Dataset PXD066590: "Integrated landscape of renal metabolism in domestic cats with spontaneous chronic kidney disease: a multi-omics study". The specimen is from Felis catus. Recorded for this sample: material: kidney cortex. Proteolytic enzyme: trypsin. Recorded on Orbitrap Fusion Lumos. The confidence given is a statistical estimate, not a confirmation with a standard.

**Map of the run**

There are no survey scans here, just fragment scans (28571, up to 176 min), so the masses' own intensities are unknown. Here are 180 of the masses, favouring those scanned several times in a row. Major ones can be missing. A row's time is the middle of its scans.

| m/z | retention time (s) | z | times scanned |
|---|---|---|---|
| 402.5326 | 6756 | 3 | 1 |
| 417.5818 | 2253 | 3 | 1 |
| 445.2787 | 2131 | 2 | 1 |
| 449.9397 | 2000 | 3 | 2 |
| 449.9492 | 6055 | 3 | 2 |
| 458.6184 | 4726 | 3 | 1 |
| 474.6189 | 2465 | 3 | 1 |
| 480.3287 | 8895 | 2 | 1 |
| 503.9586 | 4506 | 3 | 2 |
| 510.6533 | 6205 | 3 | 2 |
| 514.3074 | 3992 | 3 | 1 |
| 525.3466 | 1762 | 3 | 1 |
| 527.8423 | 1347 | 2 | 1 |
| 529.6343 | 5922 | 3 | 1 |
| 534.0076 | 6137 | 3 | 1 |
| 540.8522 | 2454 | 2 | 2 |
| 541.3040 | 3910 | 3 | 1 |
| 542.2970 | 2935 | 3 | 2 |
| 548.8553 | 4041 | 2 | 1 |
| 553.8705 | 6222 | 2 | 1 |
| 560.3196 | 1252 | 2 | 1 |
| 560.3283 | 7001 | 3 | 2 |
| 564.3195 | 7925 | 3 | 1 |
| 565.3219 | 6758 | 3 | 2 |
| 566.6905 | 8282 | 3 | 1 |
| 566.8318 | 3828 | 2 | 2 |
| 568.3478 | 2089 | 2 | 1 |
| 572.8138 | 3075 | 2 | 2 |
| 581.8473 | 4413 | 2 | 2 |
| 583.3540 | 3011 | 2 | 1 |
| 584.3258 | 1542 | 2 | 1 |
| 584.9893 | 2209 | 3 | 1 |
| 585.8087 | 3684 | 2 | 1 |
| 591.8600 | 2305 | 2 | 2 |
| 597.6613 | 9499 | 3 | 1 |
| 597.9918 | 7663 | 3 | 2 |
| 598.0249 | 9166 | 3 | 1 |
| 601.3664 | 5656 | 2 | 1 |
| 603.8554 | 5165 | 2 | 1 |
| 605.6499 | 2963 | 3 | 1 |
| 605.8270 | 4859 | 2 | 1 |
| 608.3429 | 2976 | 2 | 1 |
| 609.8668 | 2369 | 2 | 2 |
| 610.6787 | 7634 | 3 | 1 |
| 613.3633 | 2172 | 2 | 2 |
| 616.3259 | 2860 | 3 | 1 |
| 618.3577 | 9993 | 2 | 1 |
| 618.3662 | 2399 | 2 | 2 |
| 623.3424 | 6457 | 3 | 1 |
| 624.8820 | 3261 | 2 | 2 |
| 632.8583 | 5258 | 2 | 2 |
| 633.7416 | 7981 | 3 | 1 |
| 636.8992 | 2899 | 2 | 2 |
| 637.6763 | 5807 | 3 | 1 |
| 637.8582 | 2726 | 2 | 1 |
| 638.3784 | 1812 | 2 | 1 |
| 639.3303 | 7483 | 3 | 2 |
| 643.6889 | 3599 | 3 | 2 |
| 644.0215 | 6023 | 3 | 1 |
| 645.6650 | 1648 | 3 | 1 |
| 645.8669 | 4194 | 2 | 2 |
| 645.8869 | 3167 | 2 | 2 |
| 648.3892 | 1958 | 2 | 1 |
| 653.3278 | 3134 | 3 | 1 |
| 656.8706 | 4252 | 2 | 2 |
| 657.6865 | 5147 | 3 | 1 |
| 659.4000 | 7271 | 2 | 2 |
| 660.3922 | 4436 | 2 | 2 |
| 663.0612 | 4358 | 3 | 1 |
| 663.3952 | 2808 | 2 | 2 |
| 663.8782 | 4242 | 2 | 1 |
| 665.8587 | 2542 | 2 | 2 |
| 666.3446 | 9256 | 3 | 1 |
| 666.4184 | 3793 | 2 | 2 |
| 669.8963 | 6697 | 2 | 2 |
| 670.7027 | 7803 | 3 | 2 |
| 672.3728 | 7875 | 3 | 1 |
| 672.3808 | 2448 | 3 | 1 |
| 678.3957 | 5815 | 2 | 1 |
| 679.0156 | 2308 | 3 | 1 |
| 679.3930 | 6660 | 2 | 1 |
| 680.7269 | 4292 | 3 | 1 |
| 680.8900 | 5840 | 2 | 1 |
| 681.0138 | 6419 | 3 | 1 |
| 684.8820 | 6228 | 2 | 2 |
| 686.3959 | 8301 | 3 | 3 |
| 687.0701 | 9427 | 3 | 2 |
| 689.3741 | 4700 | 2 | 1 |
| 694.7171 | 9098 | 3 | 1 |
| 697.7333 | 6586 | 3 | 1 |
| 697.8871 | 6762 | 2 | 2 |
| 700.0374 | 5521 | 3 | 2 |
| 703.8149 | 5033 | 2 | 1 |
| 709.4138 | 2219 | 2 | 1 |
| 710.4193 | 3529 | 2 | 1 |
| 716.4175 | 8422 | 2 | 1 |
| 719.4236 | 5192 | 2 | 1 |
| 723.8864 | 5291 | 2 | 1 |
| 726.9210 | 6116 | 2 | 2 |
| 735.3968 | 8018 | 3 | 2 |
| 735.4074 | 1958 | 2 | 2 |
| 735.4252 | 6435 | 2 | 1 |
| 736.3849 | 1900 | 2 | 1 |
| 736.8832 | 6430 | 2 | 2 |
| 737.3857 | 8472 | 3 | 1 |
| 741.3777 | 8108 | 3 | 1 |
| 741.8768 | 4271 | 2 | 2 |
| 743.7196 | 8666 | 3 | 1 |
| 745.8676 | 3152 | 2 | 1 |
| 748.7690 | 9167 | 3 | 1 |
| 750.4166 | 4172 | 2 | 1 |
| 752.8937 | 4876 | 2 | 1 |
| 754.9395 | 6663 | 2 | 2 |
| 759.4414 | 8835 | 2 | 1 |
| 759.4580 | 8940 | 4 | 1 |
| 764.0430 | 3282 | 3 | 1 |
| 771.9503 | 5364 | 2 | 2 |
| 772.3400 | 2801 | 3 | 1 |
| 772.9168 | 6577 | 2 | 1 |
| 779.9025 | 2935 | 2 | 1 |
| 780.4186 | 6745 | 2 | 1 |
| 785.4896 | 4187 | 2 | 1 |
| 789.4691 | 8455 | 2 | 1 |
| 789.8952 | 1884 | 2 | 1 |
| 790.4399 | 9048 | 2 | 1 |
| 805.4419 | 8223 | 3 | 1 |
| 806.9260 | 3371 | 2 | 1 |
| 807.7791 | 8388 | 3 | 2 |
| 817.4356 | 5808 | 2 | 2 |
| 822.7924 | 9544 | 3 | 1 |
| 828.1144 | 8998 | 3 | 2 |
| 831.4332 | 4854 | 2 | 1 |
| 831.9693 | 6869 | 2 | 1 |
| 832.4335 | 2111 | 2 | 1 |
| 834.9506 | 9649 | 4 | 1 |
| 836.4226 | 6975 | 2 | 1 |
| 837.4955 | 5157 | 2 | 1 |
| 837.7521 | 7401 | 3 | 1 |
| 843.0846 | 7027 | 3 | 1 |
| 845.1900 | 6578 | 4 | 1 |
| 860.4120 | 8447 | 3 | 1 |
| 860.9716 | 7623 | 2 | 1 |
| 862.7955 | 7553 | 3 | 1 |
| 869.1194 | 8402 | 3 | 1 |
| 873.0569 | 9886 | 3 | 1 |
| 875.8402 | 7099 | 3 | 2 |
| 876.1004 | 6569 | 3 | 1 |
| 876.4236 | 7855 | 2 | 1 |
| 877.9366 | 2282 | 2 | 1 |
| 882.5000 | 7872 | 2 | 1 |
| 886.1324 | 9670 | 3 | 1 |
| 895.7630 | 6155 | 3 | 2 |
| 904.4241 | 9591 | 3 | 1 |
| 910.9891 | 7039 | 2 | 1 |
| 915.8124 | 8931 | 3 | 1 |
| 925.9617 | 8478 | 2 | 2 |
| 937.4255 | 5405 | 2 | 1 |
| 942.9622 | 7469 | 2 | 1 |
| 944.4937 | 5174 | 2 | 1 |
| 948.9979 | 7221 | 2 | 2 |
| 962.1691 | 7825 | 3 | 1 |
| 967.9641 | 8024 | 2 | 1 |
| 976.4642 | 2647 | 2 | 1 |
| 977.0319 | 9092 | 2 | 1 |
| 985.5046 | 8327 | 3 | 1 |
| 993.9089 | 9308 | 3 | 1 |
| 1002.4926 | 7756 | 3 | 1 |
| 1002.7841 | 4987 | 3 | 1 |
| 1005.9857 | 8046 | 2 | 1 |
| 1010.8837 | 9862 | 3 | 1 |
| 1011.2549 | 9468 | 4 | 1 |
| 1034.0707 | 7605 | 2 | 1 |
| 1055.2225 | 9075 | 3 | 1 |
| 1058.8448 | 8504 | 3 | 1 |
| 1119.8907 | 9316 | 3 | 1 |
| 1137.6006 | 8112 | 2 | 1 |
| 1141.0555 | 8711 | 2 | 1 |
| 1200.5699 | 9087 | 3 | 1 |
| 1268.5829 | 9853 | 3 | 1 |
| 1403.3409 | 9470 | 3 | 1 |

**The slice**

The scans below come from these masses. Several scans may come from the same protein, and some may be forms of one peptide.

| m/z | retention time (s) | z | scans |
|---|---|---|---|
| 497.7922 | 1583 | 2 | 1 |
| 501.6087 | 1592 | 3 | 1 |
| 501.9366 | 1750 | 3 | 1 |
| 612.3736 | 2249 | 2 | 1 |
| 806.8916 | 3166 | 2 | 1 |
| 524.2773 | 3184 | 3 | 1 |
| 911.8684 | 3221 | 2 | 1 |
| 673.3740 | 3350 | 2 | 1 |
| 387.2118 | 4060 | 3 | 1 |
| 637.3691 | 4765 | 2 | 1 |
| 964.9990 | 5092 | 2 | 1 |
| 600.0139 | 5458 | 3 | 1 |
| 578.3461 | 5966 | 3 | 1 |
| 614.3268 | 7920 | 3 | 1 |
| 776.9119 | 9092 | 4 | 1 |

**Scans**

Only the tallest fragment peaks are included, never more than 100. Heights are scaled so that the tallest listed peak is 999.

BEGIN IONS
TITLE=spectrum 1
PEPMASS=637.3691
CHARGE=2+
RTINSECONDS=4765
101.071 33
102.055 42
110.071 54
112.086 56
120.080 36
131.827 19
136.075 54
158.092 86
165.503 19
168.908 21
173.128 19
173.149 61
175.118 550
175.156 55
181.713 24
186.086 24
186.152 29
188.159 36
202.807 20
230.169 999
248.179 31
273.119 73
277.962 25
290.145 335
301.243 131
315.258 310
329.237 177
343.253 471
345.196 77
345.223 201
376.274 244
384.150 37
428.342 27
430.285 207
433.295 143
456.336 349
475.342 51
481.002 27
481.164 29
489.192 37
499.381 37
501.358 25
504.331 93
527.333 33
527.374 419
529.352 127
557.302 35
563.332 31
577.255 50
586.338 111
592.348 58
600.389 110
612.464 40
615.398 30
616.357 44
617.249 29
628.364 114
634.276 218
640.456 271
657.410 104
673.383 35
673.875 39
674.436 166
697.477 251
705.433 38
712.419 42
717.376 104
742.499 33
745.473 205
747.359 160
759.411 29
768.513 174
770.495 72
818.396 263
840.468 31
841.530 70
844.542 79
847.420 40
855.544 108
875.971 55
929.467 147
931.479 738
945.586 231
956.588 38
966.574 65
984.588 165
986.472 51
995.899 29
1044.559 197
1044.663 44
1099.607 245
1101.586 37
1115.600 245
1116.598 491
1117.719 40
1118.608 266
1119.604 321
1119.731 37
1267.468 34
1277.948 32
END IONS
Assignments:
230.169: whole tag
931.479: y9
175.118: y1
343.253: b1
527.374: b3
456.336: b2
290.145: y2
315.258: a1
640.456: b4
818.396: y8
697.477: b5
1099.607: b9
634.276: y6
768.513: b6
984.588: b8
747.359: y7
628.364: precursor-H2O 2+
855.544: b7
158.092: y1-NH3
273.119: y2-NH3
966.574: b8-H2O
112.086: imm(R-NH3)
577.255: y5
102.055: imm(E)
612.464: a4
956.588: a8
489.192: y4-NH3
499.381: a3
617.249: y6-NH3
428.342: a2
Best match: (tmt)-ILAIGASEDR
Confidence in the match: 99%
Other contenders: none in contention

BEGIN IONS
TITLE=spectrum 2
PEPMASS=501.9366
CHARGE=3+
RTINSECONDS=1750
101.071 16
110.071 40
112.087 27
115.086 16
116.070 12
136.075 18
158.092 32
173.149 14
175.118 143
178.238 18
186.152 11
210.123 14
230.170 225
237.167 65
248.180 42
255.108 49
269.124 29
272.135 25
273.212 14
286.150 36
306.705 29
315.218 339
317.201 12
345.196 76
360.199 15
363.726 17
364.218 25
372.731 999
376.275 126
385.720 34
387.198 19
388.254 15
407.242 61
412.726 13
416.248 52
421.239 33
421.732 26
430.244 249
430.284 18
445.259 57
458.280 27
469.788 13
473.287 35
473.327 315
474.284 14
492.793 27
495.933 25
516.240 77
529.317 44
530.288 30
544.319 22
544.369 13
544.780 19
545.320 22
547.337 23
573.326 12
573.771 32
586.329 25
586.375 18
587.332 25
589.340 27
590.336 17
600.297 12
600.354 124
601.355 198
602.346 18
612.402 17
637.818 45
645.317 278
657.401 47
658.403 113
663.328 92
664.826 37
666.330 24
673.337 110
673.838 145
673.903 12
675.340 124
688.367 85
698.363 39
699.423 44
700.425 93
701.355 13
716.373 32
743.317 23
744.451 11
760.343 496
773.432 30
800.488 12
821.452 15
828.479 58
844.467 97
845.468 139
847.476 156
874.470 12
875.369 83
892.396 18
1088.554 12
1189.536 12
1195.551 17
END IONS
Assignments:
372.731: y4 2+
760.343: b4
315.218: y3 2+
473.327: y2
645.317: b3
430.244: y5 2+
230.170: whole tag
376.275: y1
875.369: b5
516.240: b6 2+
237.167: y2 2+
416.248: b1
421.239: y5-H2O 2+
530.288: b2
306.705: y3-NH3 2+
112.087: imm(R-NH3)
421.732: y5-NH3 2+
364.218: y4-NH3 2+
495.933: precursor-H2O 3+
272.135: internal DR
743.317: b4-NH3
544.780: y7 2+
612.402: y3-NH3
363.726: y4-H2O 2+
388.254: a1
1088.554: y7
744.451: y4
Best match: (tmt)-WNDN(deam)DRPK(tmt)
Confidence in the match: 99%
Other contenders: none in contention

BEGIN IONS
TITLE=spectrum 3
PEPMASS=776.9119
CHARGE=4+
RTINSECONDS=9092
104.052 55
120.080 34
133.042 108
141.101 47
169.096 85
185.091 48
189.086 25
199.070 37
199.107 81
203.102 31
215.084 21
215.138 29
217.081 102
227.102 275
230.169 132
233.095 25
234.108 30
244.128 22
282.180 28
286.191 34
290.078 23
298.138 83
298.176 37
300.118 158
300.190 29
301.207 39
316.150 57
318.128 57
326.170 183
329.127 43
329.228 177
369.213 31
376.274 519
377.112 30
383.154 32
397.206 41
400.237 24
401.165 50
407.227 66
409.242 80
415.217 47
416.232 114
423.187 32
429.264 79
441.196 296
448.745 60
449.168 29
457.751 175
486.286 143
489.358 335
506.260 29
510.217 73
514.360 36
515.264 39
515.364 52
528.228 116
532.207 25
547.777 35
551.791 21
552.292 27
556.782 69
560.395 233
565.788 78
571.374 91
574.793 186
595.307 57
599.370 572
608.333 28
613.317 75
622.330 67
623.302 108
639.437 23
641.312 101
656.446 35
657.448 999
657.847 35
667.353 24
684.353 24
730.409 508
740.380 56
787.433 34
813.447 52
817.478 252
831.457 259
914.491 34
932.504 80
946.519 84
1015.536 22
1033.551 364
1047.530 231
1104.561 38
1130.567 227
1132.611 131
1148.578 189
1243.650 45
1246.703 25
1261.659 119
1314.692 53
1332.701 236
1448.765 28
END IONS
Assignments:
657.448: y4
599.370: b4
376.274: y1
730.409: b5
1033.551: y7
489.358: y2
441.196: internal PEVD
227.102: internal PE
831.457: b6
817.478: y5
1332.701: b11
560.395: y3
1047.530: b8
1130.567: b9-H2O
1148.578: b9
326.170: internal PEV
329.228: y4 2+
300.118: internal TTD-H2O
486.286: b3
230.169: whole tag
1132.611: y8
1261.659: b10
528.228: internal PEVDS
133.042: imm(C(cam))
217.081: internal TD
641.312: internal PEVDSL
571.374: a4
169.096: internal AP
946.519: y6
298.138: internal APE
199.107: internal PE-CO
409.242: y5 2+
932.504: b7
429.264: b2
316.150: internal DSL
318.128: internal TTD
104.052: imm(M)
1314.692: b11-H2O
813.447: b6-H2O
185.091: internal TT-H2O
415.217: internal VDSL
141.101: internal AP-CO
1243.650: b10-H2O
329.127: internal C(cam)PA
397.206: internal APEV
301.207: b1
199.070: internal TD-H2O
914.491: b7-H2O
203.102: internal TT
377.112: internal SEC(cam)
300.190: internal SLV
449.168: internal MTTD
215.138: internal TL
282.180: internal LAP
233.095: internal MT
189.086: internal TD-CO
639.437: y4-H2O
290.078: internal EC(cam)
1015.536: y7-H2O
215.084: internal MT-H2O
Best match: (tmt)-AQGIMTTDTLAPEVDSLVSEC(cam)PALK(tmt)
Confidence in the match: 99%
Other contenders: none in contention

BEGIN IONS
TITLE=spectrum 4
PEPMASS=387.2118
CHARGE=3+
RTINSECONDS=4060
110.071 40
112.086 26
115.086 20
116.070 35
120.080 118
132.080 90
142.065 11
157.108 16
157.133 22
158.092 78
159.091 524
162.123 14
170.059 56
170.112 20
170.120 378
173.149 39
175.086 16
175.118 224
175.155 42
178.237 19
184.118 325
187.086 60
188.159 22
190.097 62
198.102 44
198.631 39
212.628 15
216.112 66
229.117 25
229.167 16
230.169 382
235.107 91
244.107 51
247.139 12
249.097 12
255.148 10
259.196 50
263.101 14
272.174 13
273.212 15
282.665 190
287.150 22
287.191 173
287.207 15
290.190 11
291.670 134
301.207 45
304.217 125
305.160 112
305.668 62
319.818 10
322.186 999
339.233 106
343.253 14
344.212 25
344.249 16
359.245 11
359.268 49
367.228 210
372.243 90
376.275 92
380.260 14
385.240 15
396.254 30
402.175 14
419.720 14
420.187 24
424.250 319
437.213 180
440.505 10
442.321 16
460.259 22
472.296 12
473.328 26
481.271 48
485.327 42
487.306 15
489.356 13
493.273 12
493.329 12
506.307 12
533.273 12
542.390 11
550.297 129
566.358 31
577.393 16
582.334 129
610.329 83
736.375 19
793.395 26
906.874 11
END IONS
Assignments:
322.186: y2
159.091: imm(W)
230.169: whole tag
184.118: b1 2+
424.250: b2
175.118: y1
367.228: b1
437.213: y3
550.297: y4
582.334: a3
120.080: imm(F)
305.160: y2-NH3
339.233: a1
235.107: internal DF-CO
610.329: b3
158.092: y1-NH3
216.112: internal GW-CO
305.668: b3 2+
244.107: internal GW
110.071: imm(H)
396.254: a2
112.086: imm(R-NH3)
793.395: y6
229.117: internal LD
420.187: y3-NH3
736.375: y5
157.108: y1-H2O
212.628: b2 2+
419.720: b5 2+
263.101: internal DF
533.273: y4-NH3
Best match: (tmt)-HGWLDFR
Confidence in the match: 99%
Other contenders: none in contention

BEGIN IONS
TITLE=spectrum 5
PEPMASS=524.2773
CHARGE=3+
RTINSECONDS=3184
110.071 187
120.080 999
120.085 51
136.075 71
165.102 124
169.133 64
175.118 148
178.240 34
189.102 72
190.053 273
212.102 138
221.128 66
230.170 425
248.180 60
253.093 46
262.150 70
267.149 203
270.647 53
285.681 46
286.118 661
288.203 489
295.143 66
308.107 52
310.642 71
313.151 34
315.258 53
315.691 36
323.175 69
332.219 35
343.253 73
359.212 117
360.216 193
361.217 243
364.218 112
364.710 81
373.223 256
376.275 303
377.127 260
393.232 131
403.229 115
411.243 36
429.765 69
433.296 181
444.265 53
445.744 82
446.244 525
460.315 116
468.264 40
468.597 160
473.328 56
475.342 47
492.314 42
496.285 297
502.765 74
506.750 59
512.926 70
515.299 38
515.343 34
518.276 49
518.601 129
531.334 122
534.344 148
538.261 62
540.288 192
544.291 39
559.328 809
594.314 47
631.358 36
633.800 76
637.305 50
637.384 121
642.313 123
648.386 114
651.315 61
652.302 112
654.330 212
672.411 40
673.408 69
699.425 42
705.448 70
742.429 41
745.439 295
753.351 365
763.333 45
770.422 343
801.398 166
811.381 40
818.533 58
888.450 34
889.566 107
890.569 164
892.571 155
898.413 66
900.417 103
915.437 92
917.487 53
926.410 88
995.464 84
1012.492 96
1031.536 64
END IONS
Assignments:
120.080: imm(F)
559.328: b3
446.244: b2
288.203: y2
230.170: whole tag
770.422: b5
654.330: y5
540.288: y4
110.071: imm(H)
801.398: y6
175.118: y1
518.601: precursor-NH3 3+
642.313: b9 2+
531.334: a3
403.229: y3
1012.492: y8
915.437: y7
995.464: y8-NH3
633.800: b9-NH3 2+
898.413: y7-NH3
1031.536: b7
506.750: y8 2+
270.647: y4 2+
917.487: b6
637.305: y5-NH3
518.276: precursor-H2O 3+
742.429: a5
Best match: (tmt)-SELPNFNHDLR
Confidence in the match: 99%
Other contenders: none in contention

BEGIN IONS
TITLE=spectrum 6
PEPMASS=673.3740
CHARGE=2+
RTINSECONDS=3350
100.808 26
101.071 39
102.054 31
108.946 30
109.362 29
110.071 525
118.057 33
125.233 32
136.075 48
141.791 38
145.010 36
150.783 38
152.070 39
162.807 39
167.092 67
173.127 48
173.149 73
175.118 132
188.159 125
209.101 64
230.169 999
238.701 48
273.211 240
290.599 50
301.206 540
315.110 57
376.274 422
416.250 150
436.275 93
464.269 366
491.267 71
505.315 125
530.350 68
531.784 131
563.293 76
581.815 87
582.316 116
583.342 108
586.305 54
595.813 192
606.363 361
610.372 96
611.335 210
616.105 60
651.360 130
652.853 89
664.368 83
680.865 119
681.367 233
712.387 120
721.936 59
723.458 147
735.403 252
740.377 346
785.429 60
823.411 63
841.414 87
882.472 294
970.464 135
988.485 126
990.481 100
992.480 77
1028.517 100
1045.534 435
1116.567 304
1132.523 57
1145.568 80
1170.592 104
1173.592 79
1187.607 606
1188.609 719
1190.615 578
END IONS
Assignments:
230.169: whole tag
301.206: b1
1045.534: y6
376.274: y1
464.269: b2
606.363: y3
740.377: b4
882.472: y5
735.403: y4
273.211: a1
611.335: b3
970.464: b6
505.315: y2
712.387: a4
583.342: a3
1028.517: y6-NH3
436.275: a2
664.368: precursor-H2O 2+
823.411: b5-H2O
136.075: imm(Y)
102.054: imm(E)
Best match: (tmt)-AYFETEK(tmt)
Confidence in the match: 99%
Other contenders: none in contention

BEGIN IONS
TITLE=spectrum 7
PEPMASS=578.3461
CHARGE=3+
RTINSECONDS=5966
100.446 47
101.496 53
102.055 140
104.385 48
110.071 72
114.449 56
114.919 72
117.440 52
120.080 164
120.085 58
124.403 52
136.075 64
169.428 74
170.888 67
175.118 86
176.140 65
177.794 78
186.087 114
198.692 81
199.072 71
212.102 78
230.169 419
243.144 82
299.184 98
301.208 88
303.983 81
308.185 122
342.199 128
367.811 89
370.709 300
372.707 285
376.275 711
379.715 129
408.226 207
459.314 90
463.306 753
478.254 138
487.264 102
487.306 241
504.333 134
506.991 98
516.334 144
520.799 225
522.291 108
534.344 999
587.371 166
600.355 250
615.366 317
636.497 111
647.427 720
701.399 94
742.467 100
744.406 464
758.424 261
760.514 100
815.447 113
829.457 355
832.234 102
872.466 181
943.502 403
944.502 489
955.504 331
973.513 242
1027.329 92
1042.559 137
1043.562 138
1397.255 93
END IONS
Assignments:
534.344: y3
463.306: y2
647.427: y4
376.275: y1
744.406: b5
230.169: whole tag
955.504: b8-H2O
615.366: b4
973.513: b8
487.306: b3
872.466: b7
587.371: a4
516.334: y3-H2O
102.055: imm(E)
815.447: b6
760.514: y5
459.314: a3
Best match: (tmt)-GTVQEAGTLLASK(tmt)
Confidence in the match: 99%
Other contenders: none in contention

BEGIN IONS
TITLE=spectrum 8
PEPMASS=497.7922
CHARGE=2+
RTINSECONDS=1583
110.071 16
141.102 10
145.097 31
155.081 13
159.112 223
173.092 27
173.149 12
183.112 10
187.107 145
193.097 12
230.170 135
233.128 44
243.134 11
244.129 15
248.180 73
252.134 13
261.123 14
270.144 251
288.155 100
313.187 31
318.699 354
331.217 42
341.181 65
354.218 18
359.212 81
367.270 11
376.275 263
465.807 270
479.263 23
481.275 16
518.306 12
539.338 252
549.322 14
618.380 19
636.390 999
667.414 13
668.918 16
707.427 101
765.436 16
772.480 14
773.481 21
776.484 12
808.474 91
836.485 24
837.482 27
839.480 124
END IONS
Assignments:
636.390: y3
376.275: y1
539.338: y2
270.144: b3-H2O
159.112: a2
187.107: b2
230.170: whole tag
707.427: y4
288.155: b3
808.474: y5
341.181: b4-H2O
233.128: internal PY-CO
145.097: internal TA-CO
173.092: internal TA
618.380: y3-H2O
354.218: y4 2+
261.123: internal PY
155.081: internal TA-H2O
Best match: SVTAPYK(tmt)
Confidence in the match: 99%
Other contenders: none in contention

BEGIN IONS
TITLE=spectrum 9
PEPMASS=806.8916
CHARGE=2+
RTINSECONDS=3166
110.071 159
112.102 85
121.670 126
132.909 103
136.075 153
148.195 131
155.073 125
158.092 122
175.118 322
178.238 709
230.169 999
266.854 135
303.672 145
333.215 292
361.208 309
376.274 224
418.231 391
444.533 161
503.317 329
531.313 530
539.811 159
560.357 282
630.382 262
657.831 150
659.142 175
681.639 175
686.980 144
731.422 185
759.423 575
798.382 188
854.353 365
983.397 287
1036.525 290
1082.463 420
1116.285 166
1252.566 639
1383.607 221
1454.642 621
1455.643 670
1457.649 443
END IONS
Assignments:
230.169: whole tag
1252.566: y10
759.423: b5
531.313: b3
1082.463: y8
418.231: b2
854.353: y6
503.317: a3
175.118: y1
361.208: b1
333.215: a1
1036.525: b7
983.397: y7
630.382: b4
798.382: precursor-NH3 2+
136.075: imm(Y)
158.092: y1-NH3
Best match: (tmt)-MGIVEYNNQC(cam)R
Confidence in the match: 99%
Other contenders: none in contention

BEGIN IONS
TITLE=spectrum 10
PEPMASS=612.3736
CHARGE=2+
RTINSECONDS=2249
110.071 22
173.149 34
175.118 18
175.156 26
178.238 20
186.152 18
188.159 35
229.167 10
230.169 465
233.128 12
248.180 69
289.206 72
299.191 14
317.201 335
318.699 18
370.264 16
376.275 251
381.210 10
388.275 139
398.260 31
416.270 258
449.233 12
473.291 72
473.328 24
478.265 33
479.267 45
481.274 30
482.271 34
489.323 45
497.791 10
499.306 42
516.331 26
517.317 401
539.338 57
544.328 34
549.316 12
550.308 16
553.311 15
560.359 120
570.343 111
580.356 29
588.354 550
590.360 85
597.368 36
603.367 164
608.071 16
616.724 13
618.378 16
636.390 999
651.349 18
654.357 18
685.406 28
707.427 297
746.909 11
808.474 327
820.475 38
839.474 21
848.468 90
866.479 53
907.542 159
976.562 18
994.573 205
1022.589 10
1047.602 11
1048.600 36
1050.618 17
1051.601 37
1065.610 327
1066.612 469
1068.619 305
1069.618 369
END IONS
Relative to scan 8, this peptide measures about 229.16 Da heavier. The peaks in common include that scan's y1, y2, y3, y4 and y5. Shifted by that mass: that scan's b2 to 416.270, b3 to 517.317.
Assignments:
636.390: y3
588.354: b4
230.169: whole tag
517.317: b3
317.201: b1
808.474: y5
707.427: y4
416.270: b2
376.275: y1
603.367: precursor-H2O 2+
907.542: y6
388.275: a2
560.359: a4
570.343: b4-H2O
848.468: b6
289.206: a1
539.338: y2
489.323: a3
499.306: b3-H2O
820.475: a6
398.260: b2-H2O
685.406: b5
618.378: y3-H2O
Best match: (tmt)-SVTAPYK(tmt)
Confidence in the match: 99%
Other contenders: none in contention

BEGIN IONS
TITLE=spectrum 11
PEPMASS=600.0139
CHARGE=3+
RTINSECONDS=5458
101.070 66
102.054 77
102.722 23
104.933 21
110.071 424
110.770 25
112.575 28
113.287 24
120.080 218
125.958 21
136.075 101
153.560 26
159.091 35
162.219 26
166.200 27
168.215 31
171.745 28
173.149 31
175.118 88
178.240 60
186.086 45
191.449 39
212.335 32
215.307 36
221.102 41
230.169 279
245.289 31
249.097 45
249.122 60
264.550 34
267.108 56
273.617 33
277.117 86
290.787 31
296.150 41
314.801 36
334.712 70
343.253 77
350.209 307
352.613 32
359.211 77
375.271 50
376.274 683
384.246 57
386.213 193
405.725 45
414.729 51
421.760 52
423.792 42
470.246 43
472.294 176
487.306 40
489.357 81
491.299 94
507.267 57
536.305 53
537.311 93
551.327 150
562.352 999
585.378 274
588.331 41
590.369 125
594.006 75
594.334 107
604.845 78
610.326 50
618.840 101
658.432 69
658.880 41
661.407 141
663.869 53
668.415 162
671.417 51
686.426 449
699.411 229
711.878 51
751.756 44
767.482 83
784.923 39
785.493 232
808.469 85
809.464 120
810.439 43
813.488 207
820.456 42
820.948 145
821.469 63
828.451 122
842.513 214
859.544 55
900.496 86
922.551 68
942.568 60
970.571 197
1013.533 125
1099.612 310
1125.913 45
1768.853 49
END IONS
Assignments:
562.352: y2
376.274: y1
686.426: b4
110.071: imm(H)
1099.612: b8
350.209: y3 2+
230.169: whole tag
585.378: b3
785.493: b5
699.411: y3
842.513: b6
970.571: b7
472.294: b2
668.415: b4-H2O
1013.533: y6
828.451: y4
594.334: precursor-NH3 3+
618.840: b9 2+
767.482: b5-H2O
102.054: imm(E)
359.211: b1
594.006: precursor-H2O 3+
658.432: a4
101.070: imm(Q)
507.267: y6 2+
267.108: internal EH
663.869: y9 2+
414.729: y4 2+
711.878: b10 2+
610.326: b9-NH3 2+
249.097: internal EH-H2O
405.725: y4-H2O 2+
186.086: internal GQ
810.439: y4-H2O
470.246: y5-NH3 2+
159.091: imm(W)
Best match: (tmt)-ELLTVGQEHWK(tmt)
Confidence in the match: 99%
Other contenders: none in contention

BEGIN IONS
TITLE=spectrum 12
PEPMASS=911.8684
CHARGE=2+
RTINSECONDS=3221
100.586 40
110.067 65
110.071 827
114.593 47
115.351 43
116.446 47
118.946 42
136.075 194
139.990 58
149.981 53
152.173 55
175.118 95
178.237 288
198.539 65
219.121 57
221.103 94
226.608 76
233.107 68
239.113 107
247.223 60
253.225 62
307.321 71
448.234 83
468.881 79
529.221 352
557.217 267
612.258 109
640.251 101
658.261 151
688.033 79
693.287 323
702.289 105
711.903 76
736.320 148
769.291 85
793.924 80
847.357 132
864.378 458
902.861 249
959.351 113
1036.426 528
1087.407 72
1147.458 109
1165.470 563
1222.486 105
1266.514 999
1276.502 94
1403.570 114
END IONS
Assignments: no assignments
Best match: none found

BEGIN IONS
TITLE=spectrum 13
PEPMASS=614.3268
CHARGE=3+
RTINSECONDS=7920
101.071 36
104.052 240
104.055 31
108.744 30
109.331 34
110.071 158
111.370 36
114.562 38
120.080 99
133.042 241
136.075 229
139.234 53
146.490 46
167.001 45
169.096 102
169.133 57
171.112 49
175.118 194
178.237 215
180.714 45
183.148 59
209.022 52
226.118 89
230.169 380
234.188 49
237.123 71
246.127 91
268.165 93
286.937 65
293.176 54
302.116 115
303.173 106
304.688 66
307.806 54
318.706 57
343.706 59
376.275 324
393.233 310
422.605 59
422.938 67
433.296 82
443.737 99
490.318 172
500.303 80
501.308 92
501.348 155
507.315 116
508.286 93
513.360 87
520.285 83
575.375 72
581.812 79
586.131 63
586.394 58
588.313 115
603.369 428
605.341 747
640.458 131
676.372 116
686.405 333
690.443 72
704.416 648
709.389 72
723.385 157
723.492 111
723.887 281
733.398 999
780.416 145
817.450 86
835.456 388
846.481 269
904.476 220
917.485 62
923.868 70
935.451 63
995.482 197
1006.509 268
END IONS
Assignments:
733.398: y7
605.341: y5
704.416: b4
603.369: b3
835.456: b5
230.169: whole tag
686.405: b4-H2O
393.233: b1
846.481: y8
1006.509: y9
133.042: imm(C(cam))
104.052: imm(M)
136.075: imm(Y)
995.482: b6
175.118: y1
676.372: y6
588.313: y5-NH3
303.173: y5 2+
169.096: internal AP
508.286: y4
268.165: internal PAV
226.118: internal GAP
817.450: b5-H2O
575.375: a3
171.112: internal LG
Best match: (tmt)-YPITMC(cam)LGAPAVYR
Confidence in the match: 99%
Other contenders: none in contention

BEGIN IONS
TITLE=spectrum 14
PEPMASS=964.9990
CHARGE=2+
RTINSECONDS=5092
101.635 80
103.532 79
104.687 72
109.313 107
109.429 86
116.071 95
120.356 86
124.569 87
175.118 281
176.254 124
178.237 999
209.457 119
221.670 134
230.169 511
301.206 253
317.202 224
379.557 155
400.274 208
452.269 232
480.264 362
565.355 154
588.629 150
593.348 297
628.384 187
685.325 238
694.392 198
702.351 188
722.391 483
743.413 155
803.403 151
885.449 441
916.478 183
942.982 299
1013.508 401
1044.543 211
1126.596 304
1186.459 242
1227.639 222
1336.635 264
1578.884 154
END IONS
Assignments:
230.169: whole tag
722.391: b4
885.449: b5
1013.508: b6
480.264: b2
1126.596: b7
593.348: b3
175.118: y1
1336.635: y11
685.325: y6-NH3
452.269: a2
317.202: b1
1227.639: b8
1044.543: y9
694.392: a4
702.351: y6
916.478: y8
565.355: a3
803.403: y7
Best match: (tmt)-SYIEYQLTPTNTNR
Confidence in the match: 99%
Other contenders: none in contention

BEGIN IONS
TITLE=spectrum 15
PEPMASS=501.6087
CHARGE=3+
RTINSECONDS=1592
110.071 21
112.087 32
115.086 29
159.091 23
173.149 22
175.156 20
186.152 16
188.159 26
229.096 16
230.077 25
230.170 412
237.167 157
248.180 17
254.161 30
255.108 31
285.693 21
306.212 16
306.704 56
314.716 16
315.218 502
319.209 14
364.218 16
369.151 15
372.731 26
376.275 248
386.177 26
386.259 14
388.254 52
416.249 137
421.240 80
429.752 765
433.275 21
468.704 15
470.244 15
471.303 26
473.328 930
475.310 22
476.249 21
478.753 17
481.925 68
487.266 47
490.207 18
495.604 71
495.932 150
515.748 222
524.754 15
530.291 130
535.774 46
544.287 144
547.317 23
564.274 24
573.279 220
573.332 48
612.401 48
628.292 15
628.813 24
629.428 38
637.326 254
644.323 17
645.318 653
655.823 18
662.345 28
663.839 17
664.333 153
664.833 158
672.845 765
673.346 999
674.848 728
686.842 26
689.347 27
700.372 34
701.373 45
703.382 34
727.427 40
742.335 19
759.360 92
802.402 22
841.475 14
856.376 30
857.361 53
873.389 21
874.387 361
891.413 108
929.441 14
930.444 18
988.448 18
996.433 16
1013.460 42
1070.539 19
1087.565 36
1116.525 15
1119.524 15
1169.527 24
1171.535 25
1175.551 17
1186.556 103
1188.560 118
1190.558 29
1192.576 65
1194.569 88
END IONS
Relative to scan 2, the neutral mass is about 0.98 Da lighter. Recurring here: that scan's b1, b2, b3, y1, y2, y2 2+, y3 2+ and y4 2+. Shifted by that mass, divided by the ion's charge: scan 2's b4 to 759.360, b5 to 874.387, b6 2+ to 515.748, y5 2+ to 429.752, y7 to 1087.565.
Assignments:
473.328: y2
429.752: y5 2+
645.318: b3
315.218: y3 2+
230.170: whole tag
874.387: b5
376.275: y1
515.748: b6 2+
237.167: y2 2+
495.932: precursor-NH3 3+
544.287: y7 2+
416.249: b1
530.291: b2
759.360: b4
421.240: y5-NH3 2+
495.604: precursor-H2O 3+
306.704: y3-NH3 2+
857.361: b5-NH3
388.254: a1
612.401: y3-NH3
487.266: y6 2+
535.774: y7-NH3 2+
1013.460: b6-NH3
727.427: y4-NH3
629.428: y3
1087.565: y7
112.087: imm(R-NH3)
856.376: b5-H2O
254.161: internal RP
372.731: y4 2+
386.177: internal NDR
230.077: internal ND
564.274: b7 2+
159.091: imm(W)
1070.539: y7-NH3
742.335: b4-NH3
478.753: y6-NH3 2+
364.218: y4-NH3 2+
628.292: b3-NH3
841.475: y5-NH3
Best match: (tmt)-WNDNDRPK(tmt)
Confidence in the match: 99%
Other contenders: none in contention

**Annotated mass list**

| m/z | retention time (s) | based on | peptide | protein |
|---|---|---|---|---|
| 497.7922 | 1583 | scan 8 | SVTAPYK(tmt) | ACSM1 |
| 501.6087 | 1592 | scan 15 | (tmt)-WNDNDRPK(tmt) | ACSM1 |
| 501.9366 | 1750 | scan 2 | (tmt)-WNDN(deam)DRPK(tmt) | ACSM1 |
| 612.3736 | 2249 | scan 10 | (tmt)-SVTAPYK(tmt) | ACSM1 |
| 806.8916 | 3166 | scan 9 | (tmt)-MGIVEYNNQC(cam)R | IARS1 |
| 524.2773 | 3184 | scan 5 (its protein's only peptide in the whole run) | (tmt)-SELPNFNHDLR | SAMD9L (rests on one peptide) |
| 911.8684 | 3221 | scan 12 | unassigned | - |
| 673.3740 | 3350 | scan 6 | (tmt)-AYFETEK(tmt) | GSPT1 |
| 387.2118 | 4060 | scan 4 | (tmt)-HGWLDFR | ACSM1 |
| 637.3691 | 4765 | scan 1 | (tmt)-ILAIGASEDR | DLAT |
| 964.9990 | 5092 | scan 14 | (tmt)-SYIEYQLTPTNTNR | SNX9 |
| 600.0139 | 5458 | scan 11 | (tmt)-ELLTVGQEHWK(tmt) | SNX9 |
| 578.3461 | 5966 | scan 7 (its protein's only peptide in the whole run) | (tmt)-GTVQEAGTLLASK(tmt) | ANKMY2 (rests on one peptide) |
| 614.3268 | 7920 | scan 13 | (tmt)-YPITMC(cam)LGAPAVYR | ACSM1 |
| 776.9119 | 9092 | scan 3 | (tmt)-AQGIMTTDTLAPEVDSLVSEC(cam)PALK(tmt) | ACSM1 |

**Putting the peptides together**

- Scans 2, 3, 4, 8, 10, 13 and 15: 5 peptides of medium-chain acyl-CoA ligase (ACSM1, A0ABI7Z394). These scans cover residues 40-47, 159-183, 194-200, 309-322 and 539-545 of its 577 residues.
- Scans 11 and 14: 2 peptides of Sorting nexin (SNX9, A0ABI7XMS9). These scans cover residues 314-327 and 461-471 of its 662 residues.